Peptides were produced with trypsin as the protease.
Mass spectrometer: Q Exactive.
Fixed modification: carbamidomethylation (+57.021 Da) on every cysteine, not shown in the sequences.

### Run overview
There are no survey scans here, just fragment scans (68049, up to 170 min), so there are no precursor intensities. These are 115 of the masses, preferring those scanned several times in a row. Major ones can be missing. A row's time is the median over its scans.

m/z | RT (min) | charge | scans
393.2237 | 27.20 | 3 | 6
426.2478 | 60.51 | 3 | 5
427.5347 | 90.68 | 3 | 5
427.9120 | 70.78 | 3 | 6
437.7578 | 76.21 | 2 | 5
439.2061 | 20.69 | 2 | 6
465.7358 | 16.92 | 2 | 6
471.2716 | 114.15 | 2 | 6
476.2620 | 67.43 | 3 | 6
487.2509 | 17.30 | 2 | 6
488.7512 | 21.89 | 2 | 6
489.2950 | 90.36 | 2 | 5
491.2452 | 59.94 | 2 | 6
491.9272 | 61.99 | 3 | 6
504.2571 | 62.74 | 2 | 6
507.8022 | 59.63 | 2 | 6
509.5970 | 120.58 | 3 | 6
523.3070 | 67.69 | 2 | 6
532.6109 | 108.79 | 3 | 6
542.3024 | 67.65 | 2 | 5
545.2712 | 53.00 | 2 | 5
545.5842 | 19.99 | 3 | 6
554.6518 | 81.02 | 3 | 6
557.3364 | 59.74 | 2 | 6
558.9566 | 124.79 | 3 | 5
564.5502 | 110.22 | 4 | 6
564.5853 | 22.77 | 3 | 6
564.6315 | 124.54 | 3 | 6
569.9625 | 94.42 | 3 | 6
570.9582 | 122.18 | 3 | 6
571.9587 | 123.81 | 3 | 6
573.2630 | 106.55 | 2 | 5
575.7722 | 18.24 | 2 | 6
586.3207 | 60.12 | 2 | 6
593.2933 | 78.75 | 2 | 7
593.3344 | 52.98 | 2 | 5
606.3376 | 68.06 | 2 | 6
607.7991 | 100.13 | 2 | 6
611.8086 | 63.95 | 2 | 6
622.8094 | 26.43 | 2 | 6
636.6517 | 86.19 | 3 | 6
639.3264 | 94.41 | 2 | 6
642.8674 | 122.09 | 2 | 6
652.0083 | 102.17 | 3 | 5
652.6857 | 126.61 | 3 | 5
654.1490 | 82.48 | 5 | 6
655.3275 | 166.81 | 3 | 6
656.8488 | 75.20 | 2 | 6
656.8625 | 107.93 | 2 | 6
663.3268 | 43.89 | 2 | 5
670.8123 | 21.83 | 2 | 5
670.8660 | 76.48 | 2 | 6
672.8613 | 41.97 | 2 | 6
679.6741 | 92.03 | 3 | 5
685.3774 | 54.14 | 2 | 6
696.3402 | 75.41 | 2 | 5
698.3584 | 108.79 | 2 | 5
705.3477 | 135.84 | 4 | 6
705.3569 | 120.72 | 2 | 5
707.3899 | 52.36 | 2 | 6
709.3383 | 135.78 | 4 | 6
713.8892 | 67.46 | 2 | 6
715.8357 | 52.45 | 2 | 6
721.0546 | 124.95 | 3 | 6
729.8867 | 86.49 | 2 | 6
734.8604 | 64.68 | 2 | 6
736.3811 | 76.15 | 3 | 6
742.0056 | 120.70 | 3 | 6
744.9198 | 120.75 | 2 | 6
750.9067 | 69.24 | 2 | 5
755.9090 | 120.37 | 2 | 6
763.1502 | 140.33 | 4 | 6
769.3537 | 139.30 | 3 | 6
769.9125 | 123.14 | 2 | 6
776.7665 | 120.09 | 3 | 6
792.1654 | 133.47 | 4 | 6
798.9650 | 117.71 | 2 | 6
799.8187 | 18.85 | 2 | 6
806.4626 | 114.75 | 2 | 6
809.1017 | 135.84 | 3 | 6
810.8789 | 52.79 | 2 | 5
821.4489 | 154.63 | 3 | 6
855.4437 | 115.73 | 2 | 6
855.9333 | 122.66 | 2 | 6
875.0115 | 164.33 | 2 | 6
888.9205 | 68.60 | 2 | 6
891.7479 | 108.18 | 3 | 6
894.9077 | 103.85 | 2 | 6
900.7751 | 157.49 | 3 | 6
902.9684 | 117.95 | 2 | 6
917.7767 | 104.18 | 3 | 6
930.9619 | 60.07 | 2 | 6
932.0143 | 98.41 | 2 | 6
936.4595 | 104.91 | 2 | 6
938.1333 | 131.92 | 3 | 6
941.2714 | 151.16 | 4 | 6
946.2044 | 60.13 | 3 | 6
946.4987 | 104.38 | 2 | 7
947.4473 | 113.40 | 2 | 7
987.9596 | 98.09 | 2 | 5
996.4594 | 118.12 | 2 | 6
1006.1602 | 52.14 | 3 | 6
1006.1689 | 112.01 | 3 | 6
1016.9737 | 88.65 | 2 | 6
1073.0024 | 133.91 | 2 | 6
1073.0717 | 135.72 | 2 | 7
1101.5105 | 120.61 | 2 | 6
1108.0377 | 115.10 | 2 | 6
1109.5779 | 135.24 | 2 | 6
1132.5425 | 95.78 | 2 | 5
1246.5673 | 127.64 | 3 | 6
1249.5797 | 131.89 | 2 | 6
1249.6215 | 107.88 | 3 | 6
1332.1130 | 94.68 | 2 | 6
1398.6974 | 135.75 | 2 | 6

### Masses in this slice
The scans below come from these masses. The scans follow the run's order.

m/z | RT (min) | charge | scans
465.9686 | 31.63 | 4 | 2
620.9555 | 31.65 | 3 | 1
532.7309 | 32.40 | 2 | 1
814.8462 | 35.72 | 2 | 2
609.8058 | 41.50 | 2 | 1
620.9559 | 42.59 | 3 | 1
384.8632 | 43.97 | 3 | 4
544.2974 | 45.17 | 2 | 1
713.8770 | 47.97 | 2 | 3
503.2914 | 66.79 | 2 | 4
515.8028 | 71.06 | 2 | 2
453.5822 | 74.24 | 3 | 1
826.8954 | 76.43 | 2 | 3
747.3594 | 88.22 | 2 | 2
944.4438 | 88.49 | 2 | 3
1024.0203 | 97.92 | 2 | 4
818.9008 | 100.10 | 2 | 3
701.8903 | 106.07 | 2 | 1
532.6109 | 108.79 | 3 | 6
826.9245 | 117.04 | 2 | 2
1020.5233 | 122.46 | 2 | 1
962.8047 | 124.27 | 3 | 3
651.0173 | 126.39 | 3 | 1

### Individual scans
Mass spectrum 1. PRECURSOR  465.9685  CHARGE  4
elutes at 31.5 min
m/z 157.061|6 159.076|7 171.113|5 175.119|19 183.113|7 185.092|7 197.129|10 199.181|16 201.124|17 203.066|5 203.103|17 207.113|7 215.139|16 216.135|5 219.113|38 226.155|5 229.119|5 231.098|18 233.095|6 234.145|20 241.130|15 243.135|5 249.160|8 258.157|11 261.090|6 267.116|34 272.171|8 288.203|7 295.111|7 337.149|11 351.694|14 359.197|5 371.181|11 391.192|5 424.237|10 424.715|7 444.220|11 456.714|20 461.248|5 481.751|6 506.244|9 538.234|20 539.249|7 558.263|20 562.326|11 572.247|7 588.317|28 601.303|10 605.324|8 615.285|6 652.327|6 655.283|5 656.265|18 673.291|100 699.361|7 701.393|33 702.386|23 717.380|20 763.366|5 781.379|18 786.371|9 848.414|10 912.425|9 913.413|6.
Proposed peptide: TREGNDLYMEM[+15.9949]KE[+14.0157]SK
Posterior probability: 65%
Next best: TREGNDLYMEM[+15.9949]K[+14.0157]ESK - 20%; TREGNDLYME[+14.0157]M[+15.9949]KESK - 5%
Peak annotations (top candidate): b6 (673.291), b5 (558.263), y6-CH4SO (717.380), y2 (234.145), y8 2+ (538.234), y7 2+ (456.714), y6 (781.379), b6-NH3 (656.265), b2-NH3 (241.130), b4 (444.220), b2 (258.157), b6 2+ (337.149), y7-CH4SO (848.414), y7 (912.425), y8-CH4SO 2+ (506.244), b7 (786.371), b14 3+ (572.247), y7-CH4SO 2+ (424.715), y5 (652.327), y6 2+ (391.192), b6-H2O (655.283), y6-H2O (763.366), a3 (359.197), y2-H2O (216.135)

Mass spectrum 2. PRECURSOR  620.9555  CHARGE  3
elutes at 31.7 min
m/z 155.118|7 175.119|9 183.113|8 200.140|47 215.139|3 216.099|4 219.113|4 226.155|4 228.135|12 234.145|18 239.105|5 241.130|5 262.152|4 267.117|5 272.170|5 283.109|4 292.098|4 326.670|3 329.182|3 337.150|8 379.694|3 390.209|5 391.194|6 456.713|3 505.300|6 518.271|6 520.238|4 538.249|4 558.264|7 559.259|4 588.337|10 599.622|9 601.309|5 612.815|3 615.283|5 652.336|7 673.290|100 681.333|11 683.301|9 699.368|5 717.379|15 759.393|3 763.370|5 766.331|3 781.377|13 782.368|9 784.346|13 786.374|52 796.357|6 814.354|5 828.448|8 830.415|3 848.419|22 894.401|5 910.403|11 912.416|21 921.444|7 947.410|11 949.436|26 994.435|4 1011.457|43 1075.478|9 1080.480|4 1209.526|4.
Proposed peptide: TREGNDLYMEM[+15.9949]KE[+14.0157]SK
Posterior probability: 50%
Next best: TREGNDLYMEM[+15.9949]K[+14.0157]ESK - 40%
Peak annotations (top candidate): b6 (673.290), b7 (786.374), b8 (949.436), y7-CH4SO (848.419), y7 (912.416), y2 (234.145), y6-CH4SO (717.379), y6 (781.377), y5-CH4SO (588.337), y8 (1075.478), parent-CH4SO 3+ (599.622), b6 2+ (337.150), b5 (558.264), a8 (921.444), y5 (652.336), y6 2+ (391.194), y4 (505.300), b2-NH3 (241.130), y6-H2O (763.370), parent-NH3 3+ (615.283), b13 2+ (814.354), y7-H2O (894.401), b10 (1209.526), b9 (1080.480), y8 2+ (538.249), y5 2+ (326.670), y7 2+ (456.713)

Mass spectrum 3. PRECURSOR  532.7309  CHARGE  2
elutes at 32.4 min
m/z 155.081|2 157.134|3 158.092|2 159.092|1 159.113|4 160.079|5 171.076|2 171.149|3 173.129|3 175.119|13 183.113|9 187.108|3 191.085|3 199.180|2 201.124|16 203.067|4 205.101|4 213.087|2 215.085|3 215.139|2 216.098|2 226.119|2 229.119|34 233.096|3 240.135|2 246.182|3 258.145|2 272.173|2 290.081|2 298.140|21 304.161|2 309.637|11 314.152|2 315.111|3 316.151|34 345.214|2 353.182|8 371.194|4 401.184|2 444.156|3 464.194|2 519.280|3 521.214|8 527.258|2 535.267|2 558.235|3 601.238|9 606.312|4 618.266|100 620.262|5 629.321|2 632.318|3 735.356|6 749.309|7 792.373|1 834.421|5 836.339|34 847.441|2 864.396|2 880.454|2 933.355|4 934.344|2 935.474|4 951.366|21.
Proposed peptide: IDSMPGCER
Posterior probability: 99%
Peak annotations: y5 (618.266), y7 (836.339), b2 (229.119), b3 (316.151), y8 (951.366), b3-H2O (298.140), a2 (201.124), y1 (175.119), y5 2+ (309.637), y5-NH3 (601.238), y4 (521.214), y6 (749.309), int. DS (203.067), y8-H2O (933.355), int. PGCE (444.156), int. PGC (315.111), y3 (464.194), y1-NH3 (158.092), y8-NH3 (934.344), int. PG (155.081), y2 (304.161), int. CE (290.081)

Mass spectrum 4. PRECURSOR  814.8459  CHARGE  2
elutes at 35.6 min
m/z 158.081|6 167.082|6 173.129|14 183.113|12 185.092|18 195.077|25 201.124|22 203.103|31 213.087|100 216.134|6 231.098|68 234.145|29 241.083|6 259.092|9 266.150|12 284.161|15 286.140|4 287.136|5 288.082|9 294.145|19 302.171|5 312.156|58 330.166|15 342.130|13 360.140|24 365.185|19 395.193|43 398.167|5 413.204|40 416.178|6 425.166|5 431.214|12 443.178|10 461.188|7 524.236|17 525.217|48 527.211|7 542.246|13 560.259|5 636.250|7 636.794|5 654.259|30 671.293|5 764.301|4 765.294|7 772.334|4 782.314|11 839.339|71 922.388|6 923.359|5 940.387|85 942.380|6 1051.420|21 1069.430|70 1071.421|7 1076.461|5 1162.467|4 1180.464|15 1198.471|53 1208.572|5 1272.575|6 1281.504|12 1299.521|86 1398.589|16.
Proposed peptide: ETVTEATDQECMSK
Posterior probability: 75%
Next best: another sequence or form - 25%
Peak annotations: b2-H2O (213.087), y11 (1299.521), y9 (1069.430), b2 (231.098), b3-H2O (312.156), y10 (1198.471), y4 (525.217), b4-H2O (413.204), a2 (203.103), y5 (654.259), y2 (234.145), int. TV (201.124), y9-H2O (1051.420), y3 (365.185), y12 (1398.589), y10-H2O (1180.464), b3 (330.166), int. TV-CO (173.129), b5-H2O (542.246), b4 (431.214), int. TV-H2O (183.113), y11-H2O (1281.504), y6 (782.314), y6-NH3 (765.294), y5-H2O (636.250), y2-H2O (216.134), int. ATDQ (416.178), b5 (560.259), a3 (302.171), y6-H2O (764.301)

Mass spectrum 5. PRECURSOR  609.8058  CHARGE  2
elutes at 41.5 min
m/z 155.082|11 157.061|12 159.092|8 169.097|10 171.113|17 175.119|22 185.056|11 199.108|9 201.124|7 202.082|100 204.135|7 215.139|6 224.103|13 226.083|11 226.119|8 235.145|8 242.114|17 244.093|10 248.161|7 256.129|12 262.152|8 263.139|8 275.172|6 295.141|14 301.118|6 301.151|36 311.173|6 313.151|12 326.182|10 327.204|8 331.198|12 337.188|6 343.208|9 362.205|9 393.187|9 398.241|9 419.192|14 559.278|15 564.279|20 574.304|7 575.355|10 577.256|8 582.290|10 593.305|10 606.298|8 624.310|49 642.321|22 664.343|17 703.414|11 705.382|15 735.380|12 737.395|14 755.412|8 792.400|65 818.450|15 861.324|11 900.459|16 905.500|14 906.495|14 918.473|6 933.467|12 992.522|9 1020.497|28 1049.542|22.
Proposed peptide: TPSDDQSLISR
Posterior probability: 99%
Peak annotations: y9 (1020.497), y1 (175.119), a2 (171.113), y7 (818.450), y10 2+ (559.278), y8 (933.467), y6 (703.414), y5 (575.355), y6-H2O 2+ (343.208), b2 (199.108), y2 (262.152)

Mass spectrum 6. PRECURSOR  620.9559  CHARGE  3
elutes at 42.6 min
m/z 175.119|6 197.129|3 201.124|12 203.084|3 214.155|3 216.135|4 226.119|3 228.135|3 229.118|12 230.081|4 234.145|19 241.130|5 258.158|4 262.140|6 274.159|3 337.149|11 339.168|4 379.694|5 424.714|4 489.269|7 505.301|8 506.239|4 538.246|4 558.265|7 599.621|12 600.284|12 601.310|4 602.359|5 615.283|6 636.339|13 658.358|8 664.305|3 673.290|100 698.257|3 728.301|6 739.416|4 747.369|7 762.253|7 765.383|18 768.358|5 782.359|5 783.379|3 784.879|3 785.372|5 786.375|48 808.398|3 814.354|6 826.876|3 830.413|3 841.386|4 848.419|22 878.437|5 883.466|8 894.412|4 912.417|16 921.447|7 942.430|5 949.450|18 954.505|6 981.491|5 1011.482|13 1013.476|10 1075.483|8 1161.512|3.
Proposed peptide: TREGNDLYM[+15.9949]EMKE[+14.0157]SK
Posterior probability: 50%
Next best: TREGNDLYM[+15.9949]EMK[+14.0157]ESK - 40%
Peak annotations (top candidate): b6 (673.290), b7 (786.375), y7-CH4SO (848.419), y2 (234.145), y6 (765.383), y7 (912.417), y8-CH4SO (1011.482), y5 (636.339), parent-CH4SO 3+ (599.621), int. DL (229.118), int. DL-CO (201.124), b6 2+ (337.149), y4 (505.301), y8 (1075.483), b5 (558.265), y6-H2O (747.369), parent-NH3 3+ (615.283), b13 2+ (814.354), b7-H2O (768.358), b2-NH3 (241.130), y8 2+ (538.246), y2-H2O (216.135), b2 (258.158), y7-H2O (894.412), b10-CH4SO (1161.512)

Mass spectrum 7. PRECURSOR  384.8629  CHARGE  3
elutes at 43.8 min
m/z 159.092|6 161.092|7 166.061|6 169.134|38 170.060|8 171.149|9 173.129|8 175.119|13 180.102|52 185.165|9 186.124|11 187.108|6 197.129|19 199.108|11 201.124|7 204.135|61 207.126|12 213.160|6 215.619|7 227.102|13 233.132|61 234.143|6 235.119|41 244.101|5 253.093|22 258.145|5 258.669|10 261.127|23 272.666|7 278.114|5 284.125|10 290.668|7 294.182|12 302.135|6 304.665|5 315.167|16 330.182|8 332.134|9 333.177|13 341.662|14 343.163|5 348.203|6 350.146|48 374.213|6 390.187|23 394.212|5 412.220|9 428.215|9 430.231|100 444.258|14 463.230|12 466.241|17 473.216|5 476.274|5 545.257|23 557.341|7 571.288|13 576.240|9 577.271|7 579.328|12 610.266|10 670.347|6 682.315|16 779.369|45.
Proposed peptide: IM[+15.9949]LPHDPEGK
Posterior probability: 99%
Peak annotations: y4 (430.231), y2 (204.135), a2 (233.132), int. PHD (350.146), y7 (779.369), int. PH (235.119), y5 (545.257), y7 2+ (390.187), b2 (261.127), int. HD (253.093), b2-CH4SO (197.129), y6 (682.315), y3-H2O (315.167), y6 2+ (341.662), int. PE (227.102), y3 (333.177), int. LPHD (463.230), int. PH-CO (207.126), y2-H2O (186.124), int. PE-CO (199.108), int. PEG (284.125), int. PHDPE (576.240), y4-H2O (412.220), y4 2+ (215.619), int. LPH (348.203), b3 (374.213), y2-NH3 (187.108), b5 2+ (304.665)

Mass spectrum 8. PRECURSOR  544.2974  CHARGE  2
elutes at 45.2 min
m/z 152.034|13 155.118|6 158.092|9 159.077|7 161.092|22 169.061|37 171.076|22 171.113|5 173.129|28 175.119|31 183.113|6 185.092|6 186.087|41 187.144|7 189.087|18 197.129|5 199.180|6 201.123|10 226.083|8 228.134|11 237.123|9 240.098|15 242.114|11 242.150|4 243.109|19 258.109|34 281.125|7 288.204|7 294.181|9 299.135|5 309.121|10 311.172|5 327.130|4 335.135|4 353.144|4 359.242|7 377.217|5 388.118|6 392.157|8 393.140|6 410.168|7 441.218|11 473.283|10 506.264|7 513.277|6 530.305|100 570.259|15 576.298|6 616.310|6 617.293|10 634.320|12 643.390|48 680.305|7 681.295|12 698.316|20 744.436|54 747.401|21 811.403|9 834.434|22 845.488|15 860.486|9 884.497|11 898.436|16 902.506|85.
Proposed peptide: GQGTTLGNALR
Posterior probability: 99%
Peak annotations: y5 (530.305), y9 (902.506), y7 (744.436), y6 (643.390), b2 (186.087), b2-NH3 (169.061), y1 (175.119), b3 (243.109), y8 (845.488), y9-H2O (884.497), y4 (473.283), a2 (158.092), b3-NH3 (226.083), y3 (359.242), y2 (288.204), int. GT (159.077), y5-NH3 (513.277), int. LG (171.113), b4-NH3 (327.130)

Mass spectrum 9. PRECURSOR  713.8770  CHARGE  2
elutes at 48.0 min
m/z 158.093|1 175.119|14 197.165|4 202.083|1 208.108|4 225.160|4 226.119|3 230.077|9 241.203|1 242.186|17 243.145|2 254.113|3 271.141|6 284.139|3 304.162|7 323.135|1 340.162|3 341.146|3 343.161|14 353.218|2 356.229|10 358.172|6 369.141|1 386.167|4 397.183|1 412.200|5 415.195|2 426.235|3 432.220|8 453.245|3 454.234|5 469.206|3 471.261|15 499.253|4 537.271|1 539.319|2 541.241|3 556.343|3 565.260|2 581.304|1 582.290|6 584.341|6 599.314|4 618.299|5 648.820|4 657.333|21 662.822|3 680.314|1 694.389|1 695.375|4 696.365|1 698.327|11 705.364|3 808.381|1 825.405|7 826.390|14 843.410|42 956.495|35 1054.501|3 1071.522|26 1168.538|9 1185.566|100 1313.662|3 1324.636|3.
Proposed peptide: IKNDIQPWQER
Posterior probability: 99%
Peak annotations: y9 (1185.566), y6 (843.410), y7 (956.495), y8 (1071.522), y10 2+ (657.333), b2 (242.186), b4 (471.261), int. NDI (343.161), y1 (175.119), y6-NH3 (826.390), y5-NH3 (698.327), b3 (356.229), int. ND (230.077), y9-NH3 (1168.538), y3 (432.220), y2 (304.162), y6-H2O (825.405), int. KND (358.172), b5 (584.341), y4 (618.299), b4-NH3 (454.234), int. QPW (412.200), b2-NH3 (225.160), y10-NH3 2+ (648.820), b6-NH3 (695.375), int. PWQE (541.241), b4-H2O (453.245), int. QP (226.119), a5 (556.343), y10 (1313.662), parent-NH3 2+ (705.364), int. PW (284.139), y8-NH3 (1054.501), y3-NH3 (415.195), int. KN (243.145), b6-H2O (694.389), y1-NH3 (158.093), int. ND-CO (202.083)

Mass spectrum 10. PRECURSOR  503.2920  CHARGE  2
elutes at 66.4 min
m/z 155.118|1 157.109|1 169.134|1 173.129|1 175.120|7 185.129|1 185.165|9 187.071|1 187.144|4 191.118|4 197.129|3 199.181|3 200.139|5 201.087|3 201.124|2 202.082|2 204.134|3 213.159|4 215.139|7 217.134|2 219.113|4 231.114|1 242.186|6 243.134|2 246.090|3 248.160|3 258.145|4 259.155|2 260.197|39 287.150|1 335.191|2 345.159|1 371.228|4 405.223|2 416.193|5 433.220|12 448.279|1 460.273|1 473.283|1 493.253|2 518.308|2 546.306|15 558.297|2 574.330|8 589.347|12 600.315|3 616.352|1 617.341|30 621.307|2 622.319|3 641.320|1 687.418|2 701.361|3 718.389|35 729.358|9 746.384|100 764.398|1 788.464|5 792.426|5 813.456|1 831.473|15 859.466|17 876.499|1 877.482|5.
Proposed peptide: RFELAELK
Posterior probability: 98%
Peak annotations: b6 (746.384), y2 (260.197), a6 (718.389), b5 (617.341), b7 (859.466), a7 (831.473), b4 (546.306), b3 (433.220), a5 (589.347), b6-NH3 (729.358), int. EL-CO (215.139), y2-H2O (242.186), b3-NH3 (416.193), y3-H2O (371.228), b5-NH3 (600.315), int. AE (201.087), a3 (405.223), int. EL (243.134), a4 (518.308), int. LA (185.129), y4 (460.273), b2-NH3 (287.150)

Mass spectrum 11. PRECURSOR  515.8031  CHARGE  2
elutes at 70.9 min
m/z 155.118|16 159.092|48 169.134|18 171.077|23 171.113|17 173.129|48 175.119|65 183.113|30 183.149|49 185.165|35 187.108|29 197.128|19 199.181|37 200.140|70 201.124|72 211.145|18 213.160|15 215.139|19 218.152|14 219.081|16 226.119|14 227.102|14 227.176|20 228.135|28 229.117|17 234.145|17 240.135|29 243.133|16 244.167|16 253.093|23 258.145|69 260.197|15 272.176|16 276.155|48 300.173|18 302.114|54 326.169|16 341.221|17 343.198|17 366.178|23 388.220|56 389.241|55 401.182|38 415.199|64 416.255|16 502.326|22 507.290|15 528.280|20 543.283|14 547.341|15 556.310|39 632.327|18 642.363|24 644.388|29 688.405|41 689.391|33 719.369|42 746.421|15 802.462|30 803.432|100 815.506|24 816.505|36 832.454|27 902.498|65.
Proposed peptide: KVDWLLEK
Posterior probability: 99%
Peak annotations: y6 (803.432), y2-H2O (258.145), y7 (902.498), int. DWL (415.199), y3 (389.241), Imm-W (159.092), y2 (276.155), y5 (688.405), int. VDW (401.182), b5 (642.363), y4 (502.326), int. DWLL (528.280), b2-NH3 (211.145), b3 (343.198), b3-NH3 (326.169), parent-NH3 2+ (507.290)

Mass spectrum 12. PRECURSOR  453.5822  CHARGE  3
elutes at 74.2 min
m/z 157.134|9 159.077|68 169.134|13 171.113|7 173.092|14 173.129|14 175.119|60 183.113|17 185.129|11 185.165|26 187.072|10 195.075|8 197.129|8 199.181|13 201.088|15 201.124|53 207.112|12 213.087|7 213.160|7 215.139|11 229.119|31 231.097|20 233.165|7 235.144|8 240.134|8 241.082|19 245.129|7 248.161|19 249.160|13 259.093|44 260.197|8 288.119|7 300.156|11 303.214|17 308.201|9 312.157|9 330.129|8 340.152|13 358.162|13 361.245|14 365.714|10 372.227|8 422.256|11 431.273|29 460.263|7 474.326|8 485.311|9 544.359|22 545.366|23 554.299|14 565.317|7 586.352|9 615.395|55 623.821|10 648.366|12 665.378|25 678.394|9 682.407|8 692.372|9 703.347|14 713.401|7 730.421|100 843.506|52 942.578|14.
Proposed peptide: SAEEVIDALQKR
Posterior probability: 99%
Peak annotations: y6 (730.421), b2 (159.077), y1 (175.119), y5 (615.395), int. EV-CO (201.124), y7 (843.506), int. EE (259.093), int. EV (229.119), y3 (431.273), int. VI-CO (185.165), y4 (544.359), int. EE-CO (231.097), int. EE-H2O (241.082), y2 (303.214), int. AE (201.088), int. AE-CO (173.092), y8 (942.578), int. EEV (358.162), int. EEV-H2O (340.152), y7 2+ (422.256), int. AL (185.129), int. IDA (300.156), int. DA (187.072), y6 2+ (365.714), int. AL-CO (157.134), y5 2+ (308.201), int. AEE (330.129), int. VI (213.160), y6-NH3 (713.401), b3 (288.119)

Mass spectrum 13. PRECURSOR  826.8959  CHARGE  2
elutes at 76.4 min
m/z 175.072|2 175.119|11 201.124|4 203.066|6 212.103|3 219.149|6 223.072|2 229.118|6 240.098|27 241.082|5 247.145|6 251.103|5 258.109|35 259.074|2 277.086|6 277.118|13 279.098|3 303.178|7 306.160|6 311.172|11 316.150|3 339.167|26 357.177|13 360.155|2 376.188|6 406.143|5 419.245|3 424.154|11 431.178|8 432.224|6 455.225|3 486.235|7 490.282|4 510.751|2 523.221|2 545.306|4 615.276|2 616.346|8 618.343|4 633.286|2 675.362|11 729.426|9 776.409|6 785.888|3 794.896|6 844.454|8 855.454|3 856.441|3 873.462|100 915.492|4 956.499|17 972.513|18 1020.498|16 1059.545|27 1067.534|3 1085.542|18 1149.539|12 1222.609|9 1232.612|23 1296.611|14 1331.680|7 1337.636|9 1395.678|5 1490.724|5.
Proposed peptide: EQVFEM[+15.9949]PTGGAAIMR
Posterior probability: 99%
Peak annotations: y9 (873.462), b2 (258.109), b2-H2O (240.098), b3-H2O (339.167), y12-CH4SO (1232.612), y11-CH4SO (1085.542), y10-CH4SO (956.499), y10 (1020.498), y12 (1296.611), int. FE (277.118), b3 (357.177), y11 (1149.539), y7 (675.362), y1 (175.119), int. FEM[+15.9949] (424.154), b4-H2O (486.235), y13-CH4SO (1331.680), int. VFE (376.188), y2 (306.160), int. EM[+15.9949] (277.086), parent-CH4SO 2+ (794.896), int. VF-CO (219.149), int. VF (247.145), y8 (776.409), b2-NH3 (241.082), y13 (1395.678), int. FEM[+15.9949]-H2O (406.143), y6 (618.343), y4 (490.282), y9-H2O (855.454), int. PTGGAA (455.225), y3 (419.245), y9-NH3 (856.441), b5-H2O (615.276), int. VFEM[+15.9949] (523.221), b5 (633.286), y10 2+ (510.751), int. EM[+15.9949]-H2O (259.074)

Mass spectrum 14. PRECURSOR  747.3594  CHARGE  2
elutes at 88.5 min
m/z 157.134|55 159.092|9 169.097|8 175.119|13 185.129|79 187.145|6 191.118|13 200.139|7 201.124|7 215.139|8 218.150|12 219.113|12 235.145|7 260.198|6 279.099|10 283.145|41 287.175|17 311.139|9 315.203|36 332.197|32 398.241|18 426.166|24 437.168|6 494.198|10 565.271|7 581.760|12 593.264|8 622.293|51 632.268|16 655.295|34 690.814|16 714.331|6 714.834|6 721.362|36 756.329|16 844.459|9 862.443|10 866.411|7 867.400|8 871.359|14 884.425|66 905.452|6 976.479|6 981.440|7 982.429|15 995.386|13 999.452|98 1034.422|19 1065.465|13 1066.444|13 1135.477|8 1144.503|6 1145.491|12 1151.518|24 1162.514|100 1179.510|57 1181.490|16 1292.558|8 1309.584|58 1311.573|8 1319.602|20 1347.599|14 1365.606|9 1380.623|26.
Proposed peptide: no reliable match

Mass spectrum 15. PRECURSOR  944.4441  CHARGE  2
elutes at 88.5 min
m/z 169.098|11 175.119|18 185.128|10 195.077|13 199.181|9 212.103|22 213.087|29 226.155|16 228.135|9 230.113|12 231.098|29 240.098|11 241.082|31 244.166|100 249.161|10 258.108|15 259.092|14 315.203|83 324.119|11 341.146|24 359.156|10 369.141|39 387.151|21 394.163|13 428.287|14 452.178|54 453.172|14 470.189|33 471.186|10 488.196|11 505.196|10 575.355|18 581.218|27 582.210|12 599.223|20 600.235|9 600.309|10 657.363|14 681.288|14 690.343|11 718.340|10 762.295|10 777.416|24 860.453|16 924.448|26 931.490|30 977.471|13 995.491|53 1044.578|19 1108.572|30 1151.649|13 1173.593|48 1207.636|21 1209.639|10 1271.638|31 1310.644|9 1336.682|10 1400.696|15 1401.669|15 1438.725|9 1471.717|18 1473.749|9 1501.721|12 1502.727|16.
Proposed peptide: no reliable match

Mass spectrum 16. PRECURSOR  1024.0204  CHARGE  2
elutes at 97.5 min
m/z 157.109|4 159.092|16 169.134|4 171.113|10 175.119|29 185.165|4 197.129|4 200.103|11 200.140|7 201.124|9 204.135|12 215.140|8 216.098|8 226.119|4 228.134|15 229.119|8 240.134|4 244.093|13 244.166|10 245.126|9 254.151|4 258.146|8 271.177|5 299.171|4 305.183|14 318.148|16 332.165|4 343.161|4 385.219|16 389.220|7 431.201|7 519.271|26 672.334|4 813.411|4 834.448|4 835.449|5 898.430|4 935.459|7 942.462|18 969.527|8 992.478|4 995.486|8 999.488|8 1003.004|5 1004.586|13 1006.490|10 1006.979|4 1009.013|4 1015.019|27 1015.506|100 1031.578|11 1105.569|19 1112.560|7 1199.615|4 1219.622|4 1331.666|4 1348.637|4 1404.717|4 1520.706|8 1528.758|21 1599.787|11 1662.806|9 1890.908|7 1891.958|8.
Proposed peptide: RVENSLNEGLSLSEAWSR
Posterior probability: 99%
Peak annotations: parent-NH3 2+ (1015.506), y1 (175.119), parent-H2O 2+ (1015.019), y4 (519.271), b14 (1528.758), y10 (1105.569), b8 (942.462), b3 (385.219), Imm-W (159.092), int. LN (228.134), int. EN (244.093), b15 (1599.787), int. GL (171.113), y15 (1662.806), y2-NH3 (245.126), int. SL (201.124), b9 (999.488), int. EN-CO (216.098), int. GLS (258.146), int. VE (229.119), y8 (935.459), y17 (1890.908), int. LN-CO (200.140), b10 (1112.560), y3-NH3 (431.201), y12 (1348.637), y1-H2O (157.109), b11 (1199.615), int. GLS-H2O (240.134), b7 (813.411), int. VEN (343.161)

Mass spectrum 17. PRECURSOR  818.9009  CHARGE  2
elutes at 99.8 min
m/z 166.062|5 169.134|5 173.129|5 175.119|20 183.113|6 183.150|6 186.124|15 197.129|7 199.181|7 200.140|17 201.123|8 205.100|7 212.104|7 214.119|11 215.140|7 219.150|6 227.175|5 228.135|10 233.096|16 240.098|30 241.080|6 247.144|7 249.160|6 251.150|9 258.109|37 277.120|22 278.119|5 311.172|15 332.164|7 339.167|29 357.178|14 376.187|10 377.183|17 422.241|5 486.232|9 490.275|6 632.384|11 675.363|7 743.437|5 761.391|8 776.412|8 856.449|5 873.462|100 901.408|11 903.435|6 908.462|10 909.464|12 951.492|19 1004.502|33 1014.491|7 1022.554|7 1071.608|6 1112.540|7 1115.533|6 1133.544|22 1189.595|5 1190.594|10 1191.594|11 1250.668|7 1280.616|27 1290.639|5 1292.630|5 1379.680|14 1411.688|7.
Relative to scan 13, the neutral mass is about 15.99 Da lighter. Shared peaks include that scan's b2, b3, y1, y7, y8 and y9. Moved by the same mass: scan 13's y10 to 1004.502, y11 to 1133.544, y12 to 1280.616, y13 to 1379.680.
Proposed peptide: EQVFEMPTGGAAIMR
Posterior probability: 99%
Peak annotations: y9 (873.462), b2 (258.109), y10 (1004.502), b2-H2O (240.098), b3-H2O (339.167), y12 (1280.616), y11 (1133.544), int. FE (277.120), y1 (175.119), int. QV-CO (200.140), b3 (357.178), y13 (1379.680), int. QV (228.135), int. VFE (376.187), b4-H2O (486.232), y8 (776.412), int. VF (247.144), y7 (675.363), b2-NH3 (241.080), int. VF-CO (219.150), y11-H2O (1115.533)

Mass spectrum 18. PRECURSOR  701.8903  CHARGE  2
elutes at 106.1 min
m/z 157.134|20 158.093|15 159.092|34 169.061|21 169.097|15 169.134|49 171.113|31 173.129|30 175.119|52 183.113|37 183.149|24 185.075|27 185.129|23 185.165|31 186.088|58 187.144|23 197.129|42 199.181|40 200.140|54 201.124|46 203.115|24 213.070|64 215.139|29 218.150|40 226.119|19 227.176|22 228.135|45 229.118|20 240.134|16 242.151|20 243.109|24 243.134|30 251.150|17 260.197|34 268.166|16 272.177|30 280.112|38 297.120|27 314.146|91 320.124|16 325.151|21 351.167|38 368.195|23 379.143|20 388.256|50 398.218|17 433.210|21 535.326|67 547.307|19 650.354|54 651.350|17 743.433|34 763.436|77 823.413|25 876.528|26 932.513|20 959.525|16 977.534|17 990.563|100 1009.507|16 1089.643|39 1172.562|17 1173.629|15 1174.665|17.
Proposed peptide: ANQVNIIDFGLAK
Posterior probability: 99%
Peak annotations: y9 (990.563), b3 (314.146), y7 (763.436), y5 (535.326), b2 (186.088), y2-H2O (200.140), y6 (650.354), y4 (388.256), y2-NH3 (201.124), y2 (218.150), y10 (1089.643), b3-NH3 (297.120), y8 (876.528), int. IDFG (433.210), b2-NH3 (169.061), int. GLA (242.151), int. DFG (320.124), a2 (158.093)

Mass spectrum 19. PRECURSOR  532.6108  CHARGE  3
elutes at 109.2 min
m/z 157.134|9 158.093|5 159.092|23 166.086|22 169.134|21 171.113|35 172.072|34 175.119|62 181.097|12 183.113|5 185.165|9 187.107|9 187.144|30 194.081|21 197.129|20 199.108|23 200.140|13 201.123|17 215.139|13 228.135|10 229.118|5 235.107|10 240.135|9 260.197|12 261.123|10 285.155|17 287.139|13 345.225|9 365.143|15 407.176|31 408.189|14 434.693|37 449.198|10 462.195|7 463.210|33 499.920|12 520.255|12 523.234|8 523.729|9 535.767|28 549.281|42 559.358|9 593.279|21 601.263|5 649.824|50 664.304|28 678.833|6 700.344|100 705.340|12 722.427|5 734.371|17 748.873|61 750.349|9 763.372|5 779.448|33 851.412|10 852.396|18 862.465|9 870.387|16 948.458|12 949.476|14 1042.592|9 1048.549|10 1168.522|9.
Proposed peptide: VPTIDVSVVDLTCR, carrying a sodium ion in place of a proton (+21.982 Da) at an undetermined site
Posterior probability: 90%
Peak annotations: y12 2+ (700.344), y1 (175.119), y13 2+ (748.873), y11 2+ (649.824), y4 (549.281), y5 (664.304), a2 (169.134), y10 2+ (593.279), b2 (197.129), b7 (734.371), y8 (949.476), int. PTID[+21.9819] (449.198), y9 (1048.549), y10-NH3 (1168.522), y6 (763.372), y1-NH3 (158.093)

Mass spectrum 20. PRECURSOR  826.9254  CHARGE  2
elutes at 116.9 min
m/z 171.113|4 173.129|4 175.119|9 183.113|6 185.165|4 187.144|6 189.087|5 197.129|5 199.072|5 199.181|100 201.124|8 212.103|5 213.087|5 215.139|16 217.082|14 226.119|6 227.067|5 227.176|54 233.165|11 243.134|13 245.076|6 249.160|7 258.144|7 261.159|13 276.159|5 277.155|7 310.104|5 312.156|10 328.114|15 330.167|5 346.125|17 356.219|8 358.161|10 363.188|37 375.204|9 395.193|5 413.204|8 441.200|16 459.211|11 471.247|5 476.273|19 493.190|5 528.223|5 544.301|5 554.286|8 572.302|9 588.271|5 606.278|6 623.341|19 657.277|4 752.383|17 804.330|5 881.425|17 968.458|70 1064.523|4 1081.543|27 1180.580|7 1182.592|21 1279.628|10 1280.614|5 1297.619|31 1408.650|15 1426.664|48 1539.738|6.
Proposed peptide: LLEDTLSEEFLSEK
Posterior probability: 99%
Peak annotations: a2 (199.181), y8 (968.458), b2 (227.176), y12 (1426.664), y3 (363.188), y11 (1297.619), y9 (1081.543), y10 (1182.592), y4 (476.273), y5 (623.341), y6 (752.383), y7 (881.425), int. EDT (346.125), int. TL (215.139), int. EDT-H2O (328.114), y12-H2O (1408.650), int. DT (217.082), int. FL (261.159), int. LE (243.134), int. LEDT (459.211), int. FL-CO (233.165), int. DTL-H2O (312.156), int. LED (358.161), b5-H2O (554.286), int. LS (201.124), b3 (356.219), y2-H2O (258.144), int. ED (245.076), int. TL-CO (187.144), int. LS-H2O (183.113), y13 (1539.738), int. SEEF (493.190), y2 (276.159), int. ED-H2O (227.067), int. TL-H2O (197.129), int. DTL (330.167), int. DT-H2O (199.072), b4 (471.247), int. DT-CO (189.087), y9-NH3 (1064.523), int. LS-CO (173.129)

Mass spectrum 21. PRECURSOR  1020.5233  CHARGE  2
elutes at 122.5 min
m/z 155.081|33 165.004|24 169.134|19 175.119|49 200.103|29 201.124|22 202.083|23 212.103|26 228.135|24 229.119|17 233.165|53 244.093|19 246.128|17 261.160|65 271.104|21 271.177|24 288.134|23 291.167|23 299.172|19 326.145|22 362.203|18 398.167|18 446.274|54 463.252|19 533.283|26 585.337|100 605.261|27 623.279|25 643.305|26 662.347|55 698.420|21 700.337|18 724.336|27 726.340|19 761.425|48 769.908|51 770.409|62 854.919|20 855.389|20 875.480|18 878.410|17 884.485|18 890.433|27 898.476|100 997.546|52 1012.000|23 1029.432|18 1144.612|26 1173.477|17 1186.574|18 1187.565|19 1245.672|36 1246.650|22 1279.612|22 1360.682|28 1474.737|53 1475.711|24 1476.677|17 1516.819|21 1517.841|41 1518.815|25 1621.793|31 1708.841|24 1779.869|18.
Proposed peptide: IFASFNDTFVHVTDLTGR
Posterior probability: 99%
Peak annotations: y8 (898.476), b2 (261.160), y6 (662.347), y4 (446.274), a2 (233.165), y13 (1474.737), y9 (997.546), y1 (175.119), y7 (761.425), y11 (1245.672), y14 (1621.793), y12 (1360.682), y16 2+ (890.433), y10 (1144.612), y15 (1708.841), parent-NH3 2+ (1012.000), b11 (1279.612), int. VT (201.124), y15 2+ (854.919), y16 (1779.869), int. DL (229.119), b8-H2O (878.410)

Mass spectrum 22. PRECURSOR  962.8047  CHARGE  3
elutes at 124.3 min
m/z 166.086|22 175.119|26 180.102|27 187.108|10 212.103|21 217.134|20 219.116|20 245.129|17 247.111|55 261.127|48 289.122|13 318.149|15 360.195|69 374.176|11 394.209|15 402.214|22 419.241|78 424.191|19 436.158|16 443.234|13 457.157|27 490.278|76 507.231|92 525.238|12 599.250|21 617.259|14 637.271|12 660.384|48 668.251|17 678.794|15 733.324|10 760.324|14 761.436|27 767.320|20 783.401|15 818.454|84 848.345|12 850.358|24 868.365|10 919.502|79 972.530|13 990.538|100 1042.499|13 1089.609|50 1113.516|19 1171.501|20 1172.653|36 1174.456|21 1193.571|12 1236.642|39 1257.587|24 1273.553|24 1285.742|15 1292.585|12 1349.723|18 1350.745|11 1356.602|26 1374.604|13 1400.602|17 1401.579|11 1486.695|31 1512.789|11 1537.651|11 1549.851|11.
Proposed peptide: VMLMPEDDPNMTYIM[+15.9949]VATGTGIAPFR
Posterior probability: 85%
Next best: another sequence or form - 15%
Peak annotations: y10 (990.538), y8 (818.454), y9 (919.502), y3 (419.241), y4 (490.278), int. IM[+15.9949]V (360.195), y11 (1089.609), y6 (660.384), y12 (1236.642), int. PEDD (457.157), y7 (761.436), y1 (175.119), y3-NH3 (402.214), int. YIM[+15.9949] (424.191), y13 (1349.723), int. PEDDPN (668.251), int. M[+15.9949]VA (318.149), y10-H2O (972.530), int. TYIM[+15.9949] (525.238), y14 (1512.789), b13 (1537.651)

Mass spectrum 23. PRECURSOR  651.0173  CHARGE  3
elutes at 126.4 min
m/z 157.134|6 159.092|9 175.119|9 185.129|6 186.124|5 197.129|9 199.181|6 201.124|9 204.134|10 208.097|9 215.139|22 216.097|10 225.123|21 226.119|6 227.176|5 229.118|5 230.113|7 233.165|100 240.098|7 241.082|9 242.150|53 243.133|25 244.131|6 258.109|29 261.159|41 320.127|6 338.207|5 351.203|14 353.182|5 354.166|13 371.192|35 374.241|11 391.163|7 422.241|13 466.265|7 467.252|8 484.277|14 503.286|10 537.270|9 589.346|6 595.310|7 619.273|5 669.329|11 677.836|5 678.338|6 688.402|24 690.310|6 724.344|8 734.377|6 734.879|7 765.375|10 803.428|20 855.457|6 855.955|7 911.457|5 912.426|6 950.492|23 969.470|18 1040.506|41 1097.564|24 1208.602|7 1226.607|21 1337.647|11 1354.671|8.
Proposed peptide: IQELLQEFFDGKELNK
Posterior probability: 99%
Peak annotations: b2 (242.150), y2 (261.159), b3 (371.192), int. QE (258.109), int. EL (243.133), y9 (1097.564), y6 (688.402), y8 (950.492), int. EL-CO (215.139), y10 (1226.607), b2-NH3 (225.123), y7 (803.428), b4 (484.277), b3-NH3 (354.166), y11-NH3 2+ (669.329), y3 (374.241), y11-NH3 (1337.647), y4 (503.286), b4-NH3 (467.252), y11 (1354.671), int. QE-CO (230.113), y12 2+ isotope (734.879), y10-H2O (1208.602), int. QE-H2O (240.098), b4-H2O (466.265), y12 2+ (734.377), int. LL-CO (199.181), y11 2+ isotope (678.338), int. FDG (320.127), y2-NH3 (244.131), y11 2+ (677.836), int. LL (227.176), b3-H2O (353.182), int. GK (186.124)

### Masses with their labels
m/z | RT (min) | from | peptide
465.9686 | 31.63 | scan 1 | TREGNDLYMEM[+15.9949]KE[+14.0157]SK (site uncertain)
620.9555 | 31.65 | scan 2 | TREGNDLYMEM[+15.9949]KE[+14.0157]SK (site uncertain)
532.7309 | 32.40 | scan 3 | IDSMPGCER
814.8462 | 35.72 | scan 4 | ETVTEATDQECMSK (uncertain)
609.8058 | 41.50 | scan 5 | TPSDDQSLISR
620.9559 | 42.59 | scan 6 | TREGNDLYM[+15.9949]EMKE[+14.0157]SK (site uncertain)
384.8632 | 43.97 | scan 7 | IM[+15.9949]LPHDPEGK
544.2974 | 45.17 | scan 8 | GQGTTLGNALR
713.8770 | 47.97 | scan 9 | IKNDIQPWQER
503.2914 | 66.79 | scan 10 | RFELAELK
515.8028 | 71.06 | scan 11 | KVDWLLEK
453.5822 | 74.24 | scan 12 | SAEEVIDALQKR
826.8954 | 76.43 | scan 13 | EQVFEM[+15.9949]PTGGAAIMR
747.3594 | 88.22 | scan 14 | no label
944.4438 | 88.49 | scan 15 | no label
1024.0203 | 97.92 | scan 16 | RVENSLNEGLSLSEAWSR
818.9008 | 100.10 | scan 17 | EQVFEMPTGGAAIMR
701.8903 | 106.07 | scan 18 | ANQVNIIDFGLAK
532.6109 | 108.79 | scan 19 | VPTIDVSVVDLTCR, carrying a sodium ion in place of a proton (+21.982 Da) at an undetermined site
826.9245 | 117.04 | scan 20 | LLEDTLSEEFLSEK
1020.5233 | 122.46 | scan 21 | IFASFNDTFVHVTDLTGR
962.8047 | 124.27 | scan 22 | VMLMPEDDPNMTYIM[+15.9949]VATGTGIAPFR
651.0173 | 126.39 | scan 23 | IQELLQEFFDGKELNK